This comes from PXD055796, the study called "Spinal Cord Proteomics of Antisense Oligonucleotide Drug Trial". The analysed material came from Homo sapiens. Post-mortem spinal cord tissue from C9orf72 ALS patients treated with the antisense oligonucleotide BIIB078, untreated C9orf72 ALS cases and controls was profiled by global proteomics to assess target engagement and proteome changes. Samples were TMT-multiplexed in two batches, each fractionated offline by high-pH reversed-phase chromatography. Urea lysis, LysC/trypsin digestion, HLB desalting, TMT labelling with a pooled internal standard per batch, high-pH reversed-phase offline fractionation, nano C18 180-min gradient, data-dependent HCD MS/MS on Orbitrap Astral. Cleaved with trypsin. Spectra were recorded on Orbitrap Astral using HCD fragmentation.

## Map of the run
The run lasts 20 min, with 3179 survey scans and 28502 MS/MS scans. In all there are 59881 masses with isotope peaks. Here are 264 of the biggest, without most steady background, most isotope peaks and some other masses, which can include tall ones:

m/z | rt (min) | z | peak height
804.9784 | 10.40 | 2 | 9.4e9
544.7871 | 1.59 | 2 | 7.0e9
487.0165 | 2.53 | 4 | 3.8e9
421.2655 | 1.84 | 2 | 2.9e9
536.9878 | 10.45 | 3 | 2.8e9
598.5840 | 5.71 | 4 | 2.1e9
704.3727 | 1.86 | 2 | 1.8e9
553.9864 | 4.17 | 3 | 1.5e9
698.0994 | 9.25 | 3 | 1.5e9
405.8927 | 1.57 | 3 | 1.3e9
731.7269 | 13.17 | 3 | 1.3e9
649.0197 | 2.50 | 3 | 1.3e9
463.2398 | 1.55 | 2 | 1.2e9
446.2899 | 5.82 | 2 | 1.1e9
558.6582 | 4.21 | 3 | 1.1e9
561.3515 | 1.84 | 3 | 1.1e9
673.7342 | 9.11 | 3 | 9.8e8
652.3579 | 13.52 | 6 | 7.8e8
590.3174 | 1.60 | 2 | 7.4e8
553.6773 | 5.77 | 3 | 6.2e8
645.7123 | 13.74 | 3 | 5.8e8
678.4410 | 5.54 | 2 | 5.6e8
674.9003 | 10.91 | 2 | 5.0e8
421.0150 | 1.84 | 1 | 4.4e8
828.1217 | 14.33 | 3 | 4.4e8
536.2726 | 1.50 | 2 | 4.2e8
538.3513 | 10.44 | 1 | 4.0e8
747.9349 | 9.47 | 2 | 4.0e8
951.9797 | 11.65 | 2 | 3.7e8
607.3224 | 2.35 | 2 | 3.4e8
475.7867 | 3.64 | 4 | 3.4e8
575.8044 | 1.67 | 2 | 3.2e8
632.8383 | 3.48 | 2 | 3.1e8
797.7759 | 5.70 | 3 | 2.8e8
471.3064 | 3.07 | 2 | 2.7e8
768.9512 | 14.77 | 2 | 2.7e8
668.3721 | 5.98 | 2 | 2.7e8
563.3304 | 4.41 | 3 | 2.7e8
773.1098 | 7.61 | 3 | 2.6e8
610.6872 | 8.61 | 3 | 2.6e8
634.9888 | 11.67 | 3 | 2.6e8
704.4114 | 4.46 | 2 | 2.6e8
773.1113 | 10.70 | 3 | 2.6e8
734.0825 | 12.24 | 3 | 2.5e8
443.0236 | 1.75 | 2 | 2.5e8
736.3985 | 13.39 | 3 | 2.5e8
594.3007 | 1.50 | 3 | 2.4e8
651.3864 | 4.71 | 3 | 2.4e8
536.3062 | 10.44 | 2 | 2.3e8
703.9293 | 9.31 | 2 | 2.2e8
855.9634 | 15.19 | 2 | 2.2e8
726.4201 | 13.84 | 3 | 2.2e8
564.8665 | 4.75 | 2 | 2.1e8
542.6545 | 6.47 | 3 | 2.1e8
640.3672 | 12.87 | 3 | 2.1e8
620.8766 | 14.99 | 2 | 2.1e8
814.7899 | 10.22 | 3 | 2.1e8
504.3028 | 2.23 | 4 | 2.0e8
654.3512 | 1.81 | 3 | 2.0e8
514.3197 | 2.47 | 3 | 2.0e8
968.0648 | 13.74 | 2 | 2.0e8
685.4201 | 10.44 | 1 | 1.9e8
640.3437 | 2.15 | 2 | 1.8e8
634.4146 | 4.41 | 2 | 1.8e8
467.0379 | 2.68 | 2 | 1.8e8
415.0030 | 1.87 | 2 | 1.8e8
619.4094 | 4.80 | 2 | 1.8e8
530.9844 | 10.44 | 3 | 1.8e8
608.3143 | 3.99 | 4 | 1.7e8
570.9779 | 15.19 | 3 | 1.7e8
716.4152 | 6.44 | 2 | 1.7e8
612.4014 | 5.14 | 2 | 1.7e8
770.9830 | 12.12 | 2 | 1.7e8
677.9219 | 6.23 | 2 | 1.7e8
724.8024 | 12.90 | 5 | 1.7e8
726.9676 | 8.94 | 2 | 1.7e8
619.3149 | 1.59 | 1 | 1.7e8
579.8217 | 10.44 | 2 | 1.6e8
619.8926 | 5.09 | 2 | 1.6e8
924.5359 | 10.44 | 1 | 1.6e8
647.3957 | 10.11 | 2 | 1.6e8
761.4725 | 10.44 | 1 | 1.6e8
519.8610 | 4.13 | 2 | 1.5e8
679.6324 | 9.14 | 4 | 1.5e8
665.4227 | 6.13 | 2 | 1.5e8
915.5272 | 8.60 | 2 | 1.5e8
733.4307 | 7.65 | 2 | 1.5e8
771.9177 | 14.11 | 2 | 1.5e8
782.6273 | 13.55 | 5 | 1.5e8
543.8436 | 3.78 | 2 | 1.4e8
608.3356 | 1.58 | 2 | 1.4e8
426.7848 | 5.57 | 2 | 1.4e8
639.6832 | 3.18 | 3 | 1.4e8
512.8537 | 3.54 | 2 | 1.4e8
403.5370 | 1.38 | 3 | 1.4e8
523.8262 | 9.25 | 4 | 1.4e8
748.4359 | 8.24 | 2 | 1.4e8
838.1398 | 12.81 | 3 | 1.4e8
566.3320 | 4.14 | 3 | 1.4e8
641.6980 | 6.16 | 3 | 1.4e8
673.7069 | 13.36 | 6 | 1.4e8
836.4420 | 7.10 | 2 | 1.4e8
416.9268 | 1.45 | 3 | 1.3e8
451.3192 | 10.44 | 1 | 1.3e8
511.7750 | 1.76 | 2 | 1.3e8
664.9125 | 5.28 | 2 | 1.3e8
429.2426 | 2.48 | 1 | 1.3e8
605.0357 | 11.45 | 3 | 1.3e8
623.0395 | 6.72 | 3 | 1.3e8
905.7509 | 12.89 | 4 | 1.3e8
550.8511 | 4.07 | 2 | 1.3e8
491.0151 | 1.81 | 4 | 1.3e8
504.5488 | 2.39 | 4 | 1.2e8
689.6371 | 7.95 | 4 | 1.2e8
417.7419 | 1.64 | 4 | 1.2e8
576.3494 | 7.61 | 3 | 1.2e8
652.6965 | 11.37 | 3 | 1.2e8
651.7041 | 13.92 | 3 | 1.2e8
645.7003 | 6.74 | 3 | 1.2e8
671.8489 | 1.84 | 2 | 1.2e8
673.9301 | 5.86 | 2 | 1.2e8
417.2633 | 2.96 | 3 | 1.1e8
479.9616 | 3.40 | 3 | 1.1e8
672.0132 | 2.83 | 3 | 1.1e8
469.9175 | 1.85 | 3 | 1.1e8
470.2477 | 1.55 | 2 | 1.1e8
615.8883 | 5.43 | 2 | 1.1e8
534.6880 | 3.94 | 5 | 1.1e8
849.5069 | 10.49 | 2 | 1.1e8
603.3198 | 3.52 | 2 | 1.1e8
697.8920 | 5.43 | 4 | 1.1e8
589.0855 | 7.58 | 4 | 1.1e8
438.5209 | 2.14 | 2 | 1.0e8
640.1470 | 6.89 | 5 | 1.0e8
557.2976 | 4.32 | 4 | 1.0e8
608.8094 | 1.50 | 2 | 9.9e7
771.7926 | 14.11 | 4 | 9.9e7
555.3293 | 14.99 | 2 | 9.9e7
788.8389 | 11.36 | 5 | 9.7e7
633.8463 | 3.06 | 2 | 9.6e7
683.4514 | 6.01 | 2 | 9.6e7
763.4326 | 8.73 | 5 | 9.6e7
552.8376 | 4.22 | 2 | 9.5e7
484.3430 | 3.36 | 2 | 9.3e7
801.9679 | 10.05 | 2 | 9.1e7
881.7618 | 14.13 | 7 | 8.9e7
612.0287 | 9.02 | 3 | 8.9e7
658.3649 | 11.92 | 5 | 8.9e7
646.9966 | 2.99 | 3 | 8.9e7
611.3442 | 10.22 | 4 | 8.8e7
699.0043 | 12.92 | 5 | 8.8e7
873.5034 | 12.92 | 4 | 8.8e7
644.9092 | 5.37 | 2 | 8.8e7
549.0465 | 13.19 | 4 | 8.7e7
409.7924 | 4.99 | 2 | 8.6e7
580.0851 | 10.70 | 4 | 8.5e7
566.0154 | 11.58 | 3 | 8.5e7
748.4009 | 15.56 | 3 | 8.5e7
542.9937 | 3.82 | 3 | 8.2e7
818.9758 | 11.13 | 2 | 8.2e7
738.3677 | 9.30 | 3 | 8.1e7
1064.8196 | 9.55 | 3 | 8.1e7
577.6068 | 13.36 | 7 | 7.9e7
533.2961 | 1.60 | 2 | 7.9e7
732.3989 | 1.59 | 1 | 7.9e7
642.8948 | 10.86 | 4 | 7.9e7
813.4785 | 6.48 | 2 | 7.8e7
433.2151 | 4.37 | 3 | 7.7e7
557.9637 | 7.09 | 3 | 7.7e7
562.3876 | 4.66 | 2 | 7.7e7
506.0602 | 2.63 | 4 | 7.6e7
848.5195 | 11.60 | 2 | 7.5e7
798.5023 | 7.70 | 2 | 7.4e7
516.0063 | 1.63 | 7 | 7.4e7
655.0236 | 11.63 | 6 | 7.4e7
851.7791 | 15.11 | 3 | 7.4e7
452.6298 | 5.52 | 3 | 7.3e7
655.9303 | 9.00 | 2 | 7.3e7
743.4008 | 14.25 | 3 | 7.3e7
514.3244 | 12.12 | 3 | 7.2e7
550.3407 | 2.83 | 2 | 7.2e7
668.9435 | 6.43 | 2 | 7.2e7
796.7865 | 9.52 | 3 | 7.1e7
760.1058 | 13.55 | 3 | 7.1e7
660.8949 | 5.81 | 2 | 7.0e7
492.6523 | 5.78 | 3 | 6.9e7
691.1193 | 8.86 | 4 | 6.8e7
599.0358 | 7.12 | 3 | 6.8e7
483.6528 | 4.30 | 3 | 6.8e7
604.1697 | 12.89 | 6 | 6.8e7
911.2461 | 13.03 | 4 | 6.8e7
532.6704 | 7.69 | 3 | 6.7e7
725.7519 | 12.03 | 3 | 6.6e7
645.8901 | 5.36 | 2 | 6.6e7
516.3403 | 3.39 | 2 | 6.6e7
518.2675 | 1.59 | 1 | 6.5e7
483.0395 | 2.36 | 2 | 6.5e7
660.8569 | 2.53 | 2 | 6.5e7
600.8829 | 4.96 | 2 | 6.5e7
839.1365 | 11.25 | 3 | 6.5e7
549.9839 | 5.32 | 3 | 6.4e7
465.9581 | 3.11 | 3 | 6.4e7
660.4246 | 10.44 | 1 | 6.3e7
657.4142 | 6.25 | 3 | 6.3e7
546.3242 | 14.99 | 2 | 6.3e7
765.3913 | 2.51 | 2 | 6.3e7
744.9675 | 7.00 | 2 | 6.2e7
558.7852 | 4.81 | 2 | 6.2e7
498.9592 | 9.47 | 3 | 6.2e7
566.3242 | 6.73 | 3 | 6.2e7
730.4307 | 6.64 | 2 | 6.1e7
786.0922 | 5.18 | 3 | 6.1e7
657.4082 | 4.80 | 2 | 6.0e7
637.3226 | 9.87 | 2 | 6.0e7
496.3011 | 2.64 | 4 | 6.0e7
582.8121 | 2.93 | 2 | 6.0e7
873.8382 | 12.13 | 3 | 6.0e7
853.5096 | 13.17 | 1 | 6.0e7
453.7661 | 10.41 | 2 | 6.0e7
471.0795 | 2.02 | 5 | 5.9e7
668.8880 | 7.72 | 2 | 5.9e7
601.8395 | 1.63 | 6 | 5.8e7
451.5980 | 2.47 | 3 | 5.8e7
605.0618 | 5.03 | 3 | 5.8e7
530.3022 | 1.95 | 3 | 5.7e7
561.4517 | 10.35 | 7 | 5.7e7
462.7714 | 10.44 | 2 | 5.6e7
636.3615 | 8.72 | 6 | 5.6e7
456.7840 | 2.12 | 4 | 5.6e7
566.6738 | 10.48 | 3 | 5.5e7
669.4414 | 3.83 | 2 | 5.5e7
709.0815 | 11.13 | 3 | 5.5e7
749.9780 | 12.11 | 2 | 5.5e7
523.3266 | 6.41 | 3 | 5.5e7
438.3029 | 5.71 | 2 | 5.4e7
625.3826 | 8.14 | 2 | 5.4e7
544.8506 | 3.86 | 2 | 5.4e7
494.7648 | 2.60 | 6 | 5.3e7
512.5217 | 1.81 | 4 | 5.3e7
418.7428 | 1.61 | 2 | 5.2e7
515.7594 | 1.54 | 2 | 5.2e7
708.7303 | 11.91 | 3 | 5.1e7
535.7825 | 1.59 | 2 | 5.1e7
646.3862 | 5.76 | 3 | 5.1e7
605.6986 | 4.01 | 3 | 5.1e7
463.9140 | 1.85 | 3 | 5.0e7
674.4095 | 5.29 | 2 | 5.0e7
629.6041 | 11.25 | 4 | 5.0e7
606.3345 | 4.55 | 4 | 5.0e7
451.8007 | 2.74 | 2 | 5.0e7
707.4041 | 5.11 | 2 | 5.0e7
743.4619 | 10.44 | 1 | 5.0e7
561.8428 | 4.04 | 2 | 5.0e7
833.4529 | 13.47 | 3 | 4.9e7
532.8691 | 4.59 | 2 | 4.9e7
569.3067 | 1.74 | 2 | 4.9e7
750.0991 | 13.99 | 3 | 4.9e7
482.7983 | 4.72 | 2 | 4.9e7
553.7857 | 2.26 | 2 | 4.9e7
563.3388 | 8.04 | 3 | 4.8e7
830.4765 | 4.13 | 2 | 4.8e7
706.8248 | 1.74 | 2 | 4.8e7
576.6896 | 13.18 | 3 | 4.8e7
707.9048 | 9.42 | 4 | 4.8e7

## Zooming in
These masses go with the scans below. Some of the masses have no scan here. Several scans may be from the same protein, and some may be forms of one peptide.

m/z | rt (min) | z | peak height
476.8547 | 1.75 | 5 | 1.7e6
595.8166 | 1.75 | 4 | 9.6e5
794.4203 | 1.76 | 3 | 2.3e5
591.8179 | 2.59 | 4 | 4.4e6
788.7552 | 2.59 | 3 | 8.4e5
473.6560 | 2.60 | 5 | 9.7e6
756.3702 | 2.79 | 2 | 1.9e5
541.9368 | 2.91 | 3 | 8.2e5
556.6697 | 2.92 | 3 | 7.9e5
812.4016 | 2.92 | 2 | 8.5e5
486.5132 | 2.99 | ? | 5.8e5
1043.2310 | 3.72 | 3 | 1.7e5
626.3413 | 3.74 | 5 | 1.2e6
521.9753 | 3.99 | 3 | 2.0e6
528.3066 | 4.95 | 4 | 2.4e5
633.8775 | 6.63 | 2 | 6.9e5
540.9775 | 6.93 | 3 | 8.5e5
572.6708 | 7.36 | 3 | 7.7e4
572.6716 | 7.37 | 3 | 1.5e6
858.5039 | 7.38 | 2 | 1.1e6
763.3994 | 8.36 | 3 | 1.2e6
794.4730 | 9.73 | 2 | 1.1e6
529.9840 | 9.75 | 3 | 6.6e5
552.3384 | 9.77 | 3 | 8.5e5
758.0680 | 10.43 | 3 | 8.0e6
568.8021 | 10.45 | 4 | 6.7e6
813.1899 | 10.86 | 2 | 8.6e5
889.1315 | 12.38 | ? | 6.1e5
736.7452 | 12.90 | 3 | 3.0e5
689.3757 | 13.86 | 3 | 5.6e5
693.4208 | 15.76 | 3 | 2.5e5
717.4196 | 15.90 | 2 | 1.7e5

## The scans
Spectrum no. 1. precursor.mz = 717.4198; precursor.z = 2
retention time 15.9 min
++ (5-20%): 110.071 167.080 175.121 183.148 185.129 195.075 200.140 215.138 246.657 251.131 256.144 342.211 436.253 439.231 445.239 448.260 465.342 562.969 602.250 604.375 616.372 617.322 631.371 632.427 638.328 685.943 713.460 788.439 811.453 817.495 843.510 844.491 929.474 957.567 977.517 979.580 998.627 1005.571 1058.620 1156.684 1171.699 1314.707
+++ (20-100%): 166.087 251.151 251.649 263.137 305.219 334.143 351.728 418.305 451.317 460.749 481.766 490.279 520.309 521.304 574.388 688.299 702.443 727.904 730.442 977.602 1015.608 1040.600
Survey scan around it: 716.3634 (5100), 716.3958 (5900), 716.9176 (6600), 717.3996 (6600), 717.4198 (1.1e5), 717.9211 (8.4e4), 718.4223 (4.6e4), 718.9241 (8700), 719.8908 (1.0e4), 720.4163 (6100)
Top hit: (tmtpro)-TNPLNITLPF, 99%
From: Heat shock 70 kDa protein 12A (HSPA12A, O43301)
Fragment matches: 166.087: y1, 263.137: y2, 817.495: y7, 520.309: b2, 730.442: b4, 844.491: b5, 957.567: b6, 1058.620: b7, 1171.699: b8, 1040.600: b7-H2O, 439.231: internal NPLN

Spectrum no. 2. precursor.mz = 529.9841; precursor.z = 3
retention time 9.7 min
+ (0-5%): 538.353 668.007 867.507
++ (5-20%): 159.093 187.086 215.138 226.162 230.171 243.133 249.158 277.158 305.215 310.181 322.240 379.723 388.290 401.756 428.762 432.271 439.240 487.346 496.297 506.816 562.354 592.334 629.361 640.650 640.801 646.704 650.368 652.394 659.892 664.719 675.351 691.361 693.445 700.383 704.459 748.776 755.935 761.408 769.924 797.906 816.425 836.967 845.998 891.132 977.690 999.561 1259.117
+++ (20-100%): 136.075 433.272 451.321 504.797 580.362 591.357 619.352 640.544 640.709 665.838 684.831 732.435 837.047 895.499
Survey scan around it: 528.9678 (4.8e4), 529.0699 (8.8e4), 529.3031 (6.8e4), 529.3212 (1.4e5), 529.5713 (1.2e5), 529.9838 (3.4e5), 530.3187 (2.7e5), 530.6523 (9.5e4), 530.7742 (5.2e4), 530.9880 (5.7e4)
Top hit: (tmtpro)-QWLYLEK(tmtpro), 99%
From: Heat shock 70 kDa protein 12A (HSPA12A, O43301)
Fragment matches: 451.321: y1, 226.162: y1 2+, 580.362: y2, 693.445: y3, 428.762: y4 2+, 433.272: b1, 619.352: b2, 732.435: b3, 895.499: b4, 562.354: y2-H2O, 591.357: a2, 867.507: a4, 215.138: internal LE-CO, 243.133: internal LE, 136.075: immonium Y, 159.093: immonium W, 305.215: whole tag

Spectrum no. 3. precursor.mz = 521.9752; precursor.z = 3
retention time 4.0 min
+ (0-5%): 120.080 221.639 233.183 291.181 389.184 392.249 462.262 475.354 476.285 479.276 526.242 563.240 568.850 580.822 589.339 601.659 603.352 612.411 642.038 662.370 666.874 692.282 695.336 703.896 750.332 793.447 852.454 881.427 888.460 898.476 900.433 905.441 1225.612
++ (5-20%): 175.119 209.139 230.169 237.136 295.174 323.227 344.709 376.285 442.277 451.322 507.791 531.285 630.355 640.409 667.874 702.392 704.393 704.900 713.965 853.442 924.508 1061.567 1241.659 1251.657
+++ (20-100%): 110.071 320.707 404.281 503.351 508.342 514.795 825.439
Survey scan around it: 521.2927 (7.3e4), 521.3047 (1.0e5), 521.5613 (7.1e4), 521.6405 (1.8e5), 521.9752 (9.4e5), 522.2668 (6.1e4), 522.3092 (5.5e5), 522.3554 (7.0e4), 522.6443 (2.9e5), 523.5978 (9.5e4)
Top hit: (tmtpro)-VVHVN(-nh3)GYGK(tmtpro), 70%
From: Dihydrolipoyl dehydrogenase, mitochondrial (DLD, P09622), if the peptide is right
Fragment matches: 451.322: y1, 508.342: y2, 825.439: y5, 924.508: y6, 1061.567: y7, 531.285: y7 2+, 580.822: y8 2+, 404.281: b1, 503.351: b2, 640.409: b3, 320.707: b3 2+, 376.285: a1, 475.354: a2, 612.411: a3, 209.139: internal VH-CO, 237.136: internal VH, 110.071: immonium H

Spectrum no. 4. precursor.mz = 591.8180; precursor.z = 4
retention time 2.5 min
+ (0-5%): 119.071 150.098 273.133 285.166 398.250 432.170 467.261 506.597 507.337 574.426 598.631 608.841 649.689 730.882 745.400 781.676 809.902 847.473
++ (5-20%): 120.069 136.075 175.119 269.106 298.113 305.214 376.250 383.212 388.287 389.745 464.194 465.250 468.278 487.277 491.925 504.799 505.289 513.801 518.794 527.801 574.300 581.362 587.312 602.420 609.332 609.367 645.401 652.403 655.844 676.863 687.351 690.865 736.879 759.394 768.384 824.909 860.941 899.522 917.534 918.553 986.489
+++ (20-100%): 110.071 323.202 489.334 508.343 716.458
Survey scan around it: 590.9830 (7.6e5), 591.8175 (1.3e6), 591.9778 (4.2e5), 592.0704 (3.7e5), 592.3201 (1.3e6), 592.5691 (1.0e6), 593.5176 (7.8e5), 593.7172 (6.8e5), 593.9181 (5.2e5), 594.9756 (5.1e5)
Top hit: (tmtpro)-ALLNNSHYYHMAHGK(tmtpro), 99%
From: Dihydrolipoyl dehydrogenase, mitochondrial (DLD, P09622)
Fragment matches: 508.343: y2, 645.401: y3, 323.202: y3 2+, 847.473: y5, 574.300: y7 2+, 383.212: y7 3+, 655.844: y8 2+, 376.250: b1, 489.334: b2, 602.420: b3, 716.458: b4, 917.534: b6, 527.801: b7 2+, 609.332: b8 2+, 690.865: b9 2+, 759.394: b10 2+, 506.597: b10 3+, 824.909: b11 2+, 986.489: y14-NH3 2+, 899.522: b6-H2O, 518.794: b7-H2O 2+, 574.426: a3, 587.312: prec-H2O 4+, 269.106: internal HM, 432.170: internal YHM, 464.194: internal HYY, 110.071: immonium H, 136.075: immonium Y, 305.214: whole tag

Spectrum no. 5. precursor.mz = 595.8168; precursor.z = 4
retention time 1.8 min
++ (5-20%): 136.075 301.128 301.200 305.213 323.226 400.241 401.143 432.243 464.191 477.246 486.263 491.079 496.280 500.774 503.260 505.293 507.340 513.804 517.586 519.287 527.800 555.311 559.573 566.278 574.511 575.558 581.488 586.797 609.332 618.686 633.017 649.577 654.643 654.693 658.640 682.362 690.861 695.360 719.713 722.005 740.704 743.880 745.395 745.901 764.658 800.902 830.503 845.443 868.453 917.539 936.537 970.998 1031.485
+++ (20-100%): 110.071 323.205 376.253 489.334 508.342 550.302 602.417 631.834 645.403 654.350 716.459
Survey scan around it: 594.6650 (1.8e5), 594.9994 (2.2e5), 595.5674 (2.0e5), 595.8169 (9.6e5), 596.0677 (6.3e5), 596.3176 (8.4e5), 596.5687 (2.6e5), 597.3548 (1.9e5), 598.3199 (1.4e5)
Against scan 4, the neutral mass is about 16.00 Da heavier. Shared peaks include that scan's b4, b6, b7 2+, b8 2+, b9 2+, y2, y3 and y3 2+.
Top hit: (tmtpro)-ALLNNSHYYHM(ox)AHGK(tmtpro), 99%
From: Dihydrolipoyl dehydrogenase, mitochondrial (DLD, P09622)
Fragment matches: 508.342: y2, 645.403: y3, 323.205: y3 2+, 432.243: y5 2+, 500.774: y6 2+, 517.586: y10 3+, 376.253: b1, 489.334: b2, 602.417: b3, 716.459: b4, 830.503: b5, 917.539: b6, 527.800: b7 2+, 609.332: b8 2+, 690.861: b9 2+, 400.241: y5-CH4SO 2+, 936.537: y6-CH4SO, 519.287: b7-NH3 2+, 682.362: b9-NH3 2+, 301.128: internal HY, 464.191: internal HYY, 110.071: immonium H, 136.075: immonium Y, 305.213: whole tag

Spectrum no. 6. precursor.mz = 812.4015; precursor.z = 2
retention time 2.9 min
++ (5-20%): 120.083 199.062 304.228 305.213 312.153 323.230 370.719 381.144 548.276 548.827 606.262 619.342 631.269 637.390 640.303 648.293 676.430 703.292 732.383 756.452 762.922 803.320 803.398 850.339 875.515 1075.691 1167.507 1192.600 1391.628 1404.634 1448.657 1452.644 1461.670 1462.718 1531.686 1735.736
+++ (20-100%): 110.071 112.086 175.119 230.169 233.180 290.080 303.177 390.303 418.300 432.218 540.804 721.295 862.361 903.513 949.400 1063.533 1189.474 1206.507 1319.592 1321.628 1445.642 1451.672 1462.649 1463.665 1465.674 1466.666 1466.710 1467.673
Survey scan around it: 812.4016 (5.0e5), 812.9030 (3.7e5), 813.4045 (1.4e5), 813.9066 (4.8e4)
Top hit: (tmtpro)-LQEVEC(cam)EEQR, 99%
From: Sorting nexin-1 (SNX1, Q13596)
Fragment matches: 175.119: y1, 303.177: y2, 432.218: y3, 721.295: y5, 850.339: y6, 949.400: y7, 1206.507: y9, 418.300: b1, 903.513: b5, 1063.533: b6, 1192.600: b7, 1321.628: b8, 703.292: y5-H2O, 1189.474: y9-NH3, 756.452: b4-H2O, 390.303: a1, 875.515: a5, 803.398: prec-H2O 2+, 112.086: immonium R-NH3, 305.213: whole tag

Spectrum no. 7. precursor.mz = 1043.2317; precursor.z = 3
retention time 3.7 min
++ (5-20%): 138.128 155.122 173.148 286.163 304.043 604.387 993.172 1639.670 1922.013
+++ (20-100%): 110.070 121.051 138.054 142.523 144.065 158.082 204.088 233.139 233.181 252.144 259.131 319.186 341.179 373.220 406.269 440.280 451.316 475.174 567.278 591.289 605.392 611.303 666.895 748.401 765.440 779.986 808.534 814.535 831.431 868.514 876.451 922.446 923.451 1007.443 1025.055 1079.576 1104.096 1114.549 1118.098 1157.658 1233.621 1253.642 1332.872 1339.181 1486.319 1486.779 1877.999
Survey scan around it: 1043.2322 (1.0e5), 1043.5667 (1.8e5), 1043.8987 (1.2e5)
Top hit: (tmtpro)-YK(tmtpro)K(tmtpro)PEC(cam)QSDWQC(cam)PGK(tmtpro), 99%
From: Antileukoproteinase (SLPI, P03973)
Fragment matches: 451.316: y1, 605.392: y3, 1114.549: y13 2+, 1332.872: b3, 779.986: b5 2+, 1025.055: b9 2+, 1118.098: b10 2+, 1339.181: b14 2+, 748.401: y4-NH3, 876.451: y5-NH3, 1253.642: b12-NH3 2+, 440.280: a1, 475.174: internal WQC(cam)

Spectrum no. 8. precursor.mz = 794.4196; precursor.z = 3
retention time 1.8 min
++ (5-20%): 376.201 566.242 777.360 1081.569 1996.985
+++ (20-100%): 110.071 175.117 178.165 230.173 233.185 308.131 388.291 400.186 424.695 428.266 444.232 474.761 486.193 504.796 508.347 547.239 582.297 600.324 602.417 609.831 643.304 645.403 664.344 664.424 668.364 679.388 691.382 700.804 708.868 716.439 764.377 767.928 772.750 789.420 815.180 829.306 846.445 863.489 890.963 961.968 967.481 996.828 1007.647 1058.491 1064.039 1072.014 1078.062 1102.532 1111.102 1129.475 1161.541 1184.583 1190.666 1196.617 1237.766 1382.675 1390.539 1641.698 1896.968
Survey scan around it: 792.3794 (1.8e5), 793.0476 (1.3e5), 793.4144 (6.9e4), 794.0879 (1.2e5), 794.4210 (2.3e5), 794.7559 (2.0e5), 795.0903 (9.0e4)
Top hit: (tmtpro)-ALLNNSHYYHM(ox)AHGK(tmtpro) as its M+1 isotope, 30%
From: Dihydrolipoyl dehydrogenase, mitochondrial (DLD, P09622), if the peptide is right
Fragment matches: 508.347: y2, 645.403: y3, 716.439: y4, 863.489: y5, 582.297: y7 2+, 602.417: b3, 846.445: y5-NH3, 600.324: b8-H2O 2+, 110.071: immonium H

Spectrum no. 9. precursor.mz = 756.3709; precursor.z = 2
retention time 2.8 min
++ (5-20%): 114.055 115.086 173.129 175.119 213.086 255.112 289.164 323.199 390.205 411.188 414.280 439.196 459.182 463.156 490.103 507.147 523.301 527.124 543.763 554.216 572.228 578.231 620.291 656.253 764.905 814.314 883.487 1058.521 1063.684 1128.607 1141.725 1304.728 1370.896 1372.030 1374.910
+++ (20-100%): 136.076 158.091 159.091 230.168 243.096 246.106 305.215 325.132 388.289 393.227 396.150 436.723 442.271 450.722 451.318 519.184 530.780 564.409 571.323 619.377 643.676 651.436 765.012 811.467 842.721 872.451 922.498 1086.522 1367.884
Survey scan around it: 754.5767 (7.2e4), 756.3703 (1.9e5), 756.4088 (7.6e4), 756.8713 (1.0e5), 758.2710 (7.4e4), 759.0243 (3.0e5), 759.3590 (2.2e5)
Top hit: (ac)-AETNNEC(cam)SIK(tmtpro), 99%
From: Kinesin heavy chain isoform 5A (KIF5A, Q12840)
Fragment matches: 451.318: y1, 564.409: y2, 651.436: y3, 811.467: y4, 114.055: b1, 243.096: b2, 572.228: b5, 922.498: y5-H2O, 554.216: b5-H2O, 459.182: internal ETNN, 305.215: whole tag

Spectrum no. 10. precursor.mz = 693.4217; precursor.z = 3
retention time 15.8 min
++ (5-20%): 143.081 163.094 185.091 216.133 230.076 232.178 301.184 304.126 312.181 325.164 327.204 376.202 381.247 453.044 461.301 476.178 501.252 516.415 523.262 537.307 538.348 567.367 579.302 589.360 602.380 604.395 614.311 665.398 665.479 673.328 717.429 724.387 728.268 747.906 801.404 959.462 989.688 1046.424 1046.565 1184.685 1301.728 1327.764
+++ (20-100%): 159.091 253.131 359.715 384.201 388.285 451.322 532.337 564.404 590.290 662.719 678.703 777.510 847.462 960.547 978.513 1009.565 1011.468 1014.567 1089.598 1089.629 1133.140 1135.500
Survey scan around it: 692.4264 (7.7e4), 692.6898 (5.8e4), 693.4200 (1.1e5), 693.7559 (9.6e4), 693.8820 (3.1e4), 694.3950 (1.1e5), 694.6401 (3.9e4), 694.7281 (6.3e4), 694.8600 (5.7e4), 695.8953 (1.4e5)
Top hit: (tmtpro)-NLWELELVNVLK(tmtpro), 99%
From: Ankyrin repeat and SAM domain-containing protein 1A (ANKS1A, Q92625)
Fragment matches: 451.322: y1, 564.404: y2, 777.510: y4, 532.337: b2, 847.462: b4, 960.547: b5, 1089.598: b6, 1301.728: b8, 1184.685: b7-H2O, 327.204: internal LVN, 159.091: immonium W

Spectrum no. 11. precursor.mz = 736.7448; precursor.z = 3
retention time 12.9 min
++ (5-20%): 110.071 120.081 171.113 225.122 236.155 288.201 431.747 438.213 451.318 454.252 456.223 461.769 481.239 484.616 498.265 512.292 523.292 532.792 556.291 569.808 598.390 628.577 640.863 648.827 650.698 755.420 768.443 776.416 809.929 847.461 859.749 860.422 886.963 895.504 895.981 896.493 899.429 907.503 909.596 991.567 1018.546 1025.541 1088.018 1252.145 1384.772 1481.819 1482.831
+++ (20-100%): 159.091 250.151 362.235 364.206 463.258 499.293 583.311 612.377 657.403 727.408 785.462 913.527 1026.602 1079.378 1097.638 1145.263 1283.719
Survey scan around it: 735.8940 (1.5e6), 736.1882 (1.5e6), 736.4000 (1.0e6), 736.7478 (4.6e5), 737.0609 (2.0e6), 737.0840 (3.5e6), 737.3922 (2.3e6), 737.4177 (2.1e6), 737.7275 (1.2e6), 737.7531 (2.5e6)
Top hit: (tmtpro)-GHLDPTWALQQLQQLR, 99%
From: Epididymis-specific alpha-mannosidase (MAN2B2, Q9Y2E5)
Fragment matches: 288.201: y2, 657.403: y5, 785.462: y6, 913.527: y7, 1026.602: y8, 1097.638: y9, 1283.719: y10, 1384.772: y11, 1481.819: y12, 362.235: b1, 499.293: b2, 250.151: b2 2+, 612.377: b3, 727.408: b4, 364.206: b4 2+, 463.258: b6 2+, 556.291: b7 2+, 776.416: b11 2+, 768.443: y6-NH3, 896.493: y7-NH3, 907.503: b6-H2O, 454.252: b6-H2O 2+, 456.223: internal PTWA, 498.265: internal QQLQ, 110.071: immonium H, 159.091: immonium W, 1482.831: y12 M+1

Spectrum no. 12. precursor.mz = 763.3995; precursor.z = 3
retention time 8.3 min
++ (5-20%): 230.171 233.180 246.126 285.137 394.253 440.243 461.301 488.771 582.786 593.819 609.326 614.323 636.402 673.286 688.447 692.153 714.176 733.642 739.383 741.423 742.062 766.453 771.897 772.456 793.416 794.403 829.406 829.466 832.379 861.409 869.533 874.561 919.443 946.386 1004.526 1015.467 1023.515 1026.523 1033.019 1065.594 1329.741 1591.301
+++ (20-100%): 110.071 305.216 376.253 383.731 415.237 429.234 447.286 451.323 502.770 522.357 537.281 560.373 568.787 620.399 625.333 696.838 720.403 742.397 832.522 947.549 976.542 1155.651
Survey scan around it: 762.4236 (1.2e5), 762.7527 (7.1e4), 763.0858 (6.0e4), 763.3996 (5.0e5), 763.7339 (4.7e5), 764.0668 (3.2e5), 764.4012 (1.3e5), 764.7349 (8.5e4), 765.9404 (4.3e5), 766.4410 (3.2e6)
Top hit: (tmtpro)-AALC(cam)HFC(cam)IDM(ox)LNAK(tmtpro), 99%
From: Alpha-soluble NSF attachment protein (NAPA, P54920)
Fragment matches: 451.323: y1, 522.357: y2, 636.402: y3, 376.253: b1, 447.286: b2, 560.373: b3, 720.403: b4, 429.234: b5 2+, 1004.526: b6, 502.770: b6 2+, 582.786: b7 2+, 696.838: b9 2+, 919.443: b13 2+, 832.522: y5-CH4SO, 440.243: y5-NH3 2+, 947.549: y6-CH4SO, 976.542: a6, 110.071: immonium H, 305.216: whole tag

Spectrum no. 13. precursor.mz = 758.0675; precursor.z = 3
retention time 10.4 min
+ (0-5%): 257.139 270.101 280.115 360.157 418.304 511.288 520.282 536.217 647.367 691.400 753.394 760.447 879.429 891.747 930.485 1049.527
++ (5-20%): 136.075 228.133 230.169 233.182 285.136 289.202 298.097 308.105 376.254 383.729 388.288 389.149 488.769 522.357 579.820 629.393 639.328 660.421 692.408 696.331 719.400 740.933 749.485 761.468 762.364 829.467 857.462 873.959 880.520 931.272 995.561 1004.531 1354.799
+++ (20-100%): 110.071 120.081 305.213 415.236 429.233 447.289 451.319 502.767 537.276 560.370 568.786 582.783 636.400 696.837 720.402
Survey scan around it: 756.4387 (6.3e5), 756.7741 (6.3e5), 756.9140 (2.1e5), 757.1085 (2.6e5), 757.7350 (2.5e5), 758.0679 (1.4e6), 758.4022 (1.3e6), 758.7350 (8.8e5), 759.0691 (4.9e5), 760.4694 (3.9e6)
Against scan 12, the neutral mass is about 16.00 Da lighter. Recurring here: scan 12's b5 2+, b6, b6 2+, b7 2+, b9 2+, y1, y2 and y3.
Top hit: (tmtpro)-AALC(cam)HFC(cam)IDMLNAK(tmtpro), 99%
From: Alpha-soluble NSF attachment protein (NAPA, P54920)
Fragment matches: 451.319: y1, 522.357: y2, 636.400: y3, 749.485: y4, 880.520: y5, 995.561: y6, 376.254: b1, 447.289: b2, 560.370: b3, 720.402: b4, 857.462: b5, 429.233: b5 2+, 1004.531: b6, 502.767: b6 2+, 582.783: b7 2+, 639.328: b8 2+, 696.837: b9 2+, 762.364: b10 2+, 692.408: a4, 829.467: a5, 228.133: internal LN, 257.139: internal HF-CO, 270.101: internal C(cam)H-CO, 285.136: internal HF, 298.097: internal C(cam)H, 308.105: internal FC(cam), 360.157: internal IDM, 389.149: internal C(cam)ID, 536.217: internal FC(cam)ID, 110.071: immonium H, 120.081: immonium F, 305.213: whole tag

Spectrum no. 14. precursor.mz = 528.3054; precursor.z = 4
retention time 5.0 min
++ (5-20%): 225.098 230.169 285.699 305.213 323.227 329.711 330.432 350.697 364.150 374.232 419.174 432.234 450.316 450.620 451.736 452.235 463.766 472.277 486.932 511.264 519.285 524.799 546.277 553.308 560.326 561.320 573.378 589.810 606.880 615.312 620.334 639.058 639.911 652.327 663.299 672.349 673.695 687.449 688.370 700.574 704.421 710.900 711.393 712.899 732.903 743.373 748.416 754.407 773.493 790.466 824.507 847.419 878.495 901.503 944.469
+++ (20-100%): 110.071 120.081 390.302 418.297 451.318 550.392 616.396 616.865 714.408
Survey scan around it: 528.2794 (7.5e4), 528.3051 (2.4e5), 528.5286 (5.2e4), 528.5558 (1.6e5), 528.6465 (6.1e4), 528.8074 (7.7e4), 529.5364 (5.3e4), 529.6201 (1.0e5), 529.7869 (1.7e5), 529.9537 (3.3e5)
Top hit: (tmtpro)-LPTFDLASHHHVK(tmtpro), 99%
From: Mitogen-activated protein kinase kinase kinase 5 (MAP3K5, Q99683)
Fragment matches: 451.318: y1, 550.392: y2, 687.449: y3, 824.507: y4, 524.799: y6 2+, 560.326: y7 2+, 616.865: y8 2+, 418.297: b1, 616.396: b3, 878.495: b5, 390.302: a1, 225.098: internal SH, 364.150: internal TFD, 110.071: immonium H, 120.081: immonium F, 305.213: whole tag

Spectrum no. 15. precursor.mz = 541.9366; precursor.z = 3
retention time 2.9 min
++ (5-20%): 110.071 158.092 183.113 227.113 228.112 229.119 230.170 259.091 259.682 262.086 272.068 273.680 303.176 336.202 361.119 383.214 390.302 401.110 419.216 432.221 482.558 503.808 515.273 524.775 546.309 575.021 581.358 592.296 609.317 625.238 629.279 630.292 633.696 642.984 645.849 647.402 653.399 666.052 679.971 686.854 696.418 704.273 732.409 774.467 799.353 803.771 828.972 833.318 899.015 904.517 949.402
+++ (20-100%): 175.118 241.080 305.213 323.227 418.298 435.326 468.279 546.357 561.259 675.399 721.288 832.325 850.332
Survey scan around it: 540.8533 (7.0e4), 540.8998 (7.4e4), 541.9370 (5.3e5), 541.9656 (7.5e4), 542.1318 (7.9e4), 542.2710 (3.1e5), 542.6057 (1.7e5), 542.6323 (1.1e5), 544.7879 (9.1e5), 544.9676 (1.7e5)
The same neutral mass as scan 6, at another charge and at about the same time. The peaks in common include scan 6's b1, y1, y2, y3, y5, y6 and y7.
Top hit: (tmtpro)-LQEVEC(cam)EEQR, 99%
From: Sorting nexin-1 (SNX1, Q13596)
Fragment matches: 175.118: y1, 303.176: y2, 432.221: y3, 561.259: y4, 721.288: y5, 850.332: y6, 949.402: y7, 418.298: b1, 546.357: b2, 675.399: b3, 774.467: b4, 158.092: y1-NH3, 704.273: y5-NH3, 832.325: y6-H2O, 833.318: y6-NH3, 390.302: a1, 647.402: a3, 229.119: internal EV, 241.080: internal EE-H2O, 259.091: internal EE, 305.213: whole tag

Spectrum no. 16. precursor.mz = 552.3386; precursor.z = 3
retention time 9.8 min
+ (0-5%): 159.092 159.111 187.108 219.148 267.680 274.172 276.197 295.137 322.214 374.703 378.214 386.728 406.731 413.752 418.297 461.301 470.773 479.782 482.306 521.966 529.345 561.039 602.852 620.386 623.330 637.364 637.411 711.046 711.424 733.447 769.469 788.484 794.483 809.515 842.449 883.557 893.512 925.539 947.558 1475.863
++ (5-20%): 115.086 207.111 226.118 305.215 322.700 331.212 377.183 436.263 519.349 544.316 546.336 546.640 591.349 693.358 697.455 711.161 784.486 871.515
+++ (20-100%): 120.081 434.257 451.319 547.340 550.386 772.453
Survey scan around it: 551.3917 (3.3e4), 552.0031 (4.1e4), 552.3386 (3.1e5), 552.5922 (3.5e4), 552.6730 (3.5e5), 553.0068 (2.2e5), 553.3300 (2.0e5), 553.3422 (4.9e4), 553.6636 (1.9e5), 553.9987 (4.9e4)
Top hit: (tmtpro)-ELPQVSFVK(tmtpro), 99%
From: Glutaredoxin-3 (GLRX3, O76003)
Fragment matches: 451.319: y1, 550.386: y2, 697.455: y3, 784.486: y4, 883.557: y5, 434.257: b1, 547.340: b2, 772.453: b4, 871.515: b5, 519.349: a2, 546.336: prec-H2O 3+, 159.111: internal VS-CO, 187.108: internal VS, 226.118: internal PQ, 120.081: immonium F, 305.215: whole tag

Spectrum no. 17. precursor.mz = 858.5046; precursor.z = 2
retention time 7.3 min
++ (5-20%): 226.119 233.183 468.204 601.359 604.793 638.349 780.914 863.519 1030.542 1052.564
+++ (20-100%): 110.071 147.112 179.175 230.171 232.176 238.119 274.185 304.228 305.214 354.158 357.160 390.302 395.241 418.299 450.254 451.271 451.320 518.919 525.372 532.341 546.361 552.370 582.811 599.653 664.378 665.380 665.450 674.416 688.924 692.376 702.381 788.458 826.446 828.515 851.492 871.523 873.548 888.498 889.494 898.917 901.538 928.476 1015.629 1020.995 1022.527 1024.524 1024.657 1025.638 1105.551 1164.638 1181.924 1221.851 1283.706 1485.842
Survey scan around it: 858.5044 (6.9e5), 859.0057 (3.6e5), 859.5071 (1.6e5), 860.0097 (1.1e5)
Top hit: (tmtpro)-INC(cam)PVYITK(tmtpro), 99%
From: Dihydropyrimidinase-related protein 1 (CRMP1, Q14194)
Fragment matches: 451.320: y1, 552.370: y2, 665.450: y3, 828.515: y4, 418.299: b1, 532.341: b2, 692.376: b3, 888.498: b5, 1164.638: b7, 390.302: a1, 664.378: a3, 357.160: internal C(cam)PV, 305.214: whole tag

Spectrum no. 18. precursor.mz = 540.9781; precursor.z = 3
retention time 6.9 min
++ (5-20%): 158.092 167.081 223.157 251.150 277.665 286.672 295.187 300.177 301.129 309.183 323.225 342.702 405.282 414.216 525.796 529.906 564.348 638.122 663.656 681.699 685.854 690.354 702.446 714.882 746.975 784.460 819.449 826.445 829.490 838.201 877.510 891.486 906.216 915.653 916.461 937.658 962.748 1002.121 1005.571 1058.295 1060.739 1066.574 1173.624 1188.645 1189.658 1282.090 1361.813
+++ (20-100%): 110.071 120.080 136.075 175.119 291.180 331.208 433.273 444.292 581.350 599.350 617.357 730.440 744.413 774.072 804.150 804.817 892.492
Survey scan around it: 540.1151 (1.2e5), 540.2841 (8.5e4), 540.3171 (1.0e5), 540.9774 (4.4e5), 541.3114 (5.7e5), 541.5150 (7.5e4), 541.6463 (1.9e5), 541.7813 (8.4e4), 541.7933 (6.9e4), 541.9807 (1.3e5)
Top hit: (tmtpro)-QPSLFYHLGVR, 99%
From: Mitogen-activated protein kinase kinase kinase 5 (MAP3K5, Q99683) (or a close relative)
Fragment matches: 175.119: y1, 331.208: y3, 444.292: y4, 581.350: y5, 291.180: y5 2+, 744.413: y6, 891.486: y7, 1188.645: y10, 433.273: b1, 617.357: b3, 730.440: b4, 877.510: b5, 158.092: y1-NH3, 599.350: b3-H2O, 405.282: a1, 702.446: a4, 223.157: internal HL-CO, 251.150: internal HL, 301.129: internal YH, 414.216: internal YHL, 110.071: immonium H, 120.080: immonium F, 136.075: immonium Y, 1189.658: y10 M+1

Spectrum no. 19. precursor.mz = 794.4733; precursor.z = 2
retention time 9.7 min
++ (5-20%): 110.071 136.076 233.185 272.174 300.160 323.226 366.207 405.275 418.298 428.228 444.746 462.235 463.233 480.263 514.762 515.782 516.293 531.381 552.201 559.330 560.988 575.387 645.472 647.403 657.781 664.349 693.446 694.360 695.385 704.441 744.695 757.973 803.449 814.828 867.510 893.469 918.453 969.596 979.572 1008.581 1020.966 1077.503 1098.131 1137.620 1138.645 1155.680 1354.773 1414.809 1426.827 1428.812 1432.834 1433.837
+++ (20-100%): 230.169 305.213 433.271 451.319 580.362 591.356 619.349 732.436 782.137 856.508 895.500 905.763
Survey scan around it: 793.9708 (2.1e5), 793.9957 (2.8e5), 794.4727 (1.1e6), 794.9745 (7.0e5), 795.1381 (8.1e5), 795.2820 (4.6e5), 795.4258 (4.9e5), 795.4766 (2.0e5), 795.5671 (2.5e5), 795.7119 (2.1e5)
Same neutral mass as scan 2, at another charge and at about the same time. Recurring here: scan 2's b1, b2, b3, b4, y1, y2 and y3.
Top hit: (tmtpro)-QWLYLEK(tmtpro), 99%
From: Heat shock 70 kDa protein 12A (HSPA12A, O43301)
Fragment matches: 451.319: y1, 580.362: y2, 693.446: y3, 856.508: y4, 969.596: y5, 1155.680: y6, 433.271: b1, 619.349: b2, 732.436: b3, 895.500: b4, 1008.581: b5, 1137.620: b6, 1138.645: y6-NH3, 405.275: a1, 591.356: a2, 704.441: a3, 463.233: internal WLY, 136.076: immonium Y, 305.213: whole tag

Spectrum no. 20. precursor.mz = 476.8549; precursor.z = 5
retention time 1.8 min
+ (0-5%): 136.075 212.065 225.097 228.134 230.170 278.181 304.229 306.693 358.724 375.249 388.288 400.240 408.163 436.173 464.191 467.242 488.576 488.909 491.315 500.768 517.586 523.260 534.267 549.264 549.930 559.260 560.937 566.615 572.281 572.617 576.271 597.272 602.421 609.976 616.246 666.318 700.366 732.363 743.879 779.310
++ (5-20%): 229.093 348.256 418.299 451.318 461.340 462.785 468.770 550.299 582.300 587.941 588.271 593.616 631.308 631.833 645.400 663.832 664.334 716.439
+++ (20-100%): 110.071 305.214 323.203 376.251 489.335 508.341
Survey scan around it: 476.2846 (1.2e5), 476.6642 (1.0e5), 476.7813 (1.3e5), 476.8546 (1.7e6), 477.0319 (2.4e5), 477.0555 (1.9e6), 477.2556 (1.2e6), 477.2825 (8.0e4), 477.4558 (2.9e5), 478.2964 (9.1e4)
The same neutral mass as scan 5, at another charge and at about the same time. The peaks in common include scan 5's b1, b2, b3, y2, y3, y3 2+, y6 2+ and y10 3+.
Top hit: (tmtpro)-ALLNNSHYYHM(ox)AHGK(tmtpro), 99%
From: Dihydrolipoyl dehydrogenase, mitochondrial (DLD, P09622)
Fragment matches: 451.318: y1, 508.341: y2, 645.400: y3, 323.203: y3 2+, 716.439: y4, 358.724: y4 2+, 500.768: y6 2+, 582.300: y7 2+, 663.832: y8 2+, 732.363: y9 2+, 488.576: y9 3+, 517.586: y10 3+, 593.616: y12 3+, 631.308: y13 3+, 376.251: b1, 489.335: b2, 602.421: b3, 491.315: y2-NH3, 468.770: y6-CH4SO 2+, 550.299: y7-CH4SO 2+, 631.833: y8-CH4SO 2+, 700.366: y9-CH4SO 2+, 348.256: a1, 461.340: a2, 225.097: internal SH, 228.134: internal LN, 229.093: internal NN, 464.191: internal HYY, 110.071: immonium H, 136.075: immonium Y, 305.214: whole tag, 488.909: y9 3+ M+1, 664.334: y8 2+ M+1

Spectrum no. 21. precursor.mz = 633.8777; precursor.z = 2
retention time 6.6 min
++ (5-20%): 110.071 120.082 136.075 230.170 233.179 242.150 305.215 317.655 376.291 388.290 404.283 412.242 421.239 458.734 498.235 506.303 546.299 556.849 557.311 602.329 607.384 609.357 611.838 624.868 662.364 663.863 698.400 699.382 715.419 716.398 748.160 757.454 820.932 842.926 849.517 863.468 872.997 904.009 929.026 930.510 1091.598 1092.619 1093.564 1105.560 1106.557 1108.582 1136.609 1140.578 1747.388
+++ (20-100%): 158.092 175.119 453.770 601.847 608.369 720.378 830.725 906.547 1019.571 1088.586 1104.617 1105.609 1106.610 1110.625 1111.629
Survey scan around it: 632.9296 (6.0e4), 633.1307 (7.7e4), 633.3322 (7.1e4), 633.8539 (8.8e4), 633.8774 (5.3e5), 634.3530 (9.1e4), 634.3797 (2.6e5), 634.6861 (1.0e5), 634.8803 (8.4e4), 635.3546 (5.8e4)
Top hit: (tmtpro)-VFGLQGVSR, 99%
From: Dihydropyrimidinase-related protein 1 (CRMP1, Q14194)
Fragment matches: 175.119: y1, 546.299: y5, 716.398: y7, 863.468: y8, 404.283: b1, 608.369: b3, 849.517: b5, 906.547: b6, 1092.619: b8, 158.092: y1-NH3, 698.400: y7-H2O, 699.382: y7-NH3, 376.291: a1, 624.868: prec-H2O 2+, 120.082: immonium F, 305.215: whole tag

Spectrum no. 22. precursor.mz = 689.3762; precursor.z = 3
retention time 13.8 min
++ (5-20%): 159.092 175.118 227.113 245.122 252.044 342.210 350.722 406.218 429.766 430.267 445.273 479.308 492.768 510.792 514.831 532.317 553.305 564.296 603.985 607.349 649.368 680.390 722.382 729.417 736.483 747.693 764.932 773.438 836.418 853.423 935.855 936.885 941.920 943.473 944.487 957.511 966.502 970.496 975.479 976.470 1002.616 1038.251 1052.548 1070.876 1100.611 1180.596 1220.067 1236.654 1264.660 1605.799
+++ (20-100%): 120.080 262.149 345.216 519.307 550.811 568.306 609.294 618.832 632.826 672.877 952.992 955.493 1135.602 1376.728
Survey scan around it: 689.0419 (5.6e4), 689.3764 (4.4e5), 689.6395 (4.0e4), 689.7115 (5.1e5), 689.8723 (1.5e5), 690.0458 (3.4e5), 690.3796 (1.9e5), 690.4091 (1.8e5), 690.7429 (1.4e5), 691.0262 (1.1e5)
Top hit: (tmtpro)-RPAAWVDLMIAFESR, 99%
From: Heat shock 70 kDa protein 12A (HSPA12A, O43301)
Fragment matches: 175.118: y1, 262.149: y2, 609.294: y5, 722.382: y6, 853.423: y7, 966.502: y8, 1180.596: y10, 1605.799: y14, 350.722: b4 2+, 1100.611: b7, 550.811: b7 2+, 607.349: b8 2+, 672.877: b9 2+, 729.417: b10 2+, 764.932: b11 2+, 245.122: y2-NH3, 342.210: b4-NH3 2+, 120.080: immonium F, 159.092: immonium W

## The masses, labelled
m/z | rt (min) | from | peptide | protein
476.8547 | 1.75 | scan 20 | (tmtpro)-ALLNNSHYYHM(ox)AHGK(tmtpro) | DLD
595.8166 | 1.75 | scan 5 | (tmtpro)-ALLNNSHYYHM(ox)AHGK(tmtpro) | DLD
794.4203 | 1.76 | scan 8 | (tmtpro)-ALLNNSHYYHM(ox)AHGK(tmtpro) as its M+1 isotope (only a guess) | DLD, if the peptide is right
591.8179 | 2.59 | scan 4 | (tmtpro)-ALLNNSHYYHMAHGK(tmtpro) | DLD
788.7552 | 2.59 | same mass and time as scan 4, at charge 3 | (tmtpro)-ALLNNSHYYHMAHGK(tmtpro) | DLD
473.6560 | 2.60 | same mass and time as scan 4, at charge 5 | (tmtpro)-ALLNNSHYYHMAHGK(tmtpro) | DLD
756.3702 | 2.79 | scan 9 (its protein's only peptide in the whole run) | (ac)-AETNNEC(cam)SIK(tmtpro) | KIF5A (rests on one peptide)
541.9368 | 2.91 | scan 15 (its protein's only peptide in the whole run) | (tmtpro)-LQEVEC(cam)EEQR | SNX1 (rests on one peptide)
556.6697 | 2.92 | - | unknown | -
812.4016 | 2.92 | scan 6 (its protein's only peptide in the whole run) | (tmtpro)-LQEVEC(cam)EEQR | SNX1 (rests on one peptide)
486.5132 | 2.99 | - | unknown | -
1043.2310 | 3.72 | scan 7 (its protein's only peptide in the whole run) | (tmtpro)-YK(tmtpro)K(tmtpro)PEC(cam)QSDWQC(cam)PGK(tmtpro) | SLPI (rests on one peptide)
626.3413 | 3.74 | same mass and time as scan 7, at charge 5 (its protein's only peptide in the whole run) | (tmtpro)-YK(tmtpro)K(tmtpro)PEC(cam)QSDWQC(cam)PGK(tmtpro) | SLPI (rests on one peptide)
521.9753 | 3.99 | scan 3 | (tmtpro)-VVHVN(-nh3)GYGK(tmtpro) (uncertain) | DLD, if the peptide is right
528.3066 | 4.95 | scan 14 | (tmtpro)-LPTFDLASHHHVK(tmtpro) | MAP3K5
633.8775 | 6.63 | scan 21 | (tmtpro)-VFGLQGVSR | CRMP1
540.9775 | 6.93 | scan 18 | (tmtpro)-QPSLFYHLGVR | MAP3K5 (or a close relative)
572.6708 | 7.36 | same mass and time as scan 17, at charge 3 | (tmtpro)-INC(cam)PVYITK(tmtpro) | CRMP1
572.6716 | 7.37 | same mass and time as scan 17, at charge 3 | (tmtpro)-INC(cam)PVYITK(tmtpro) | CRMP1
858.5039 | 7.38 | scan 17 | (tmtpro)-INC(cam)PVYITK(tmtpro) | CRMP1
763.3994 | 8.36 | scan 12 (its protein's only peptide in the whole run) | (tmtpro)-AALC(cam)HFC(cam)IDM(ox)LNAK(tmtpro) | NAPA (rests on one peptide)
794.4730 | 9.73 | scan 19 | (tmtpro)-QWLYLEK(tmtpro) | HSPA12A
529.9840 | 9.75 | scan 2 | (tmtpro)-QWLYLEK(tmtpro) | HSPA12A
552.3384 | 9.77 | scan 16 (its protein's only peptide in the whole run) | (tmtpro)-ELPQVSFVK(tmtpro) | GLRX3 (rests on one peptide)
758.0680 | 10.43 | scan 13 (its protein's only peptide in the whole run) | (tmtpro)-AALC(cam)HFC(cam)IDMLNAK(tmtpro) | NAPA (rests on one peptide)
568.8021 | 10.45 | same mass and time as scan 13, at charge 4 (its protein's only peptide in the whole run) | (tmtpro)-AALC(cam)HFC(cam)IDMLNAK(tmtpro) | NAPA (rests on one peptide)
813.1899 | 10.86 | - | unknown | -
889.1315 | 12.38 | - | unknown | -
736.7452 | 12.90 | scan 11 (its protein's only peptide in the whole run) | (tmtpro)-GHLDPTWALQQLQQLR | MAN2B2 (rests on one peptide)
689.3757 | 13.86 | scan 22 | (tmtpro)-RPAAWVDLMIAFESR | HSPA12A
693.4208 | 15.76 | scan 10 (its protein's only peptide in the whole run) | (tmtpro)-NLWELELVNVLK(tmtpro) | ANKS1A (rests on one peptide)
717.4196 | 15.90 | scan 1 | (tmtpro)-TNPLNITLPF | HSPA12A

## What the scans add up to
- Scans 1, 2, 19 and 22: 3 peptides of Heat shock 70 kDa protein 12A (HSPA12A, O43301). These scans cover residues 132-138, 375-389 and 398-407 of its 675 residues.
- Scans 14 and 18: 2 peptides of Mitogen-activated protein kinase kinase kinase 5 (MAP3K5, Q99683). These scans cover residues 162-172 and 340-352 of its 1374 residues. 1 of the peptides could also come from a close relative.
- Scans 17 and 21: 2 peptides of Dihydropyrimidinase-related protein 1 (CRMP1, Q14194). These scans cover residues 246-254 and 488-496 of its 572 residues.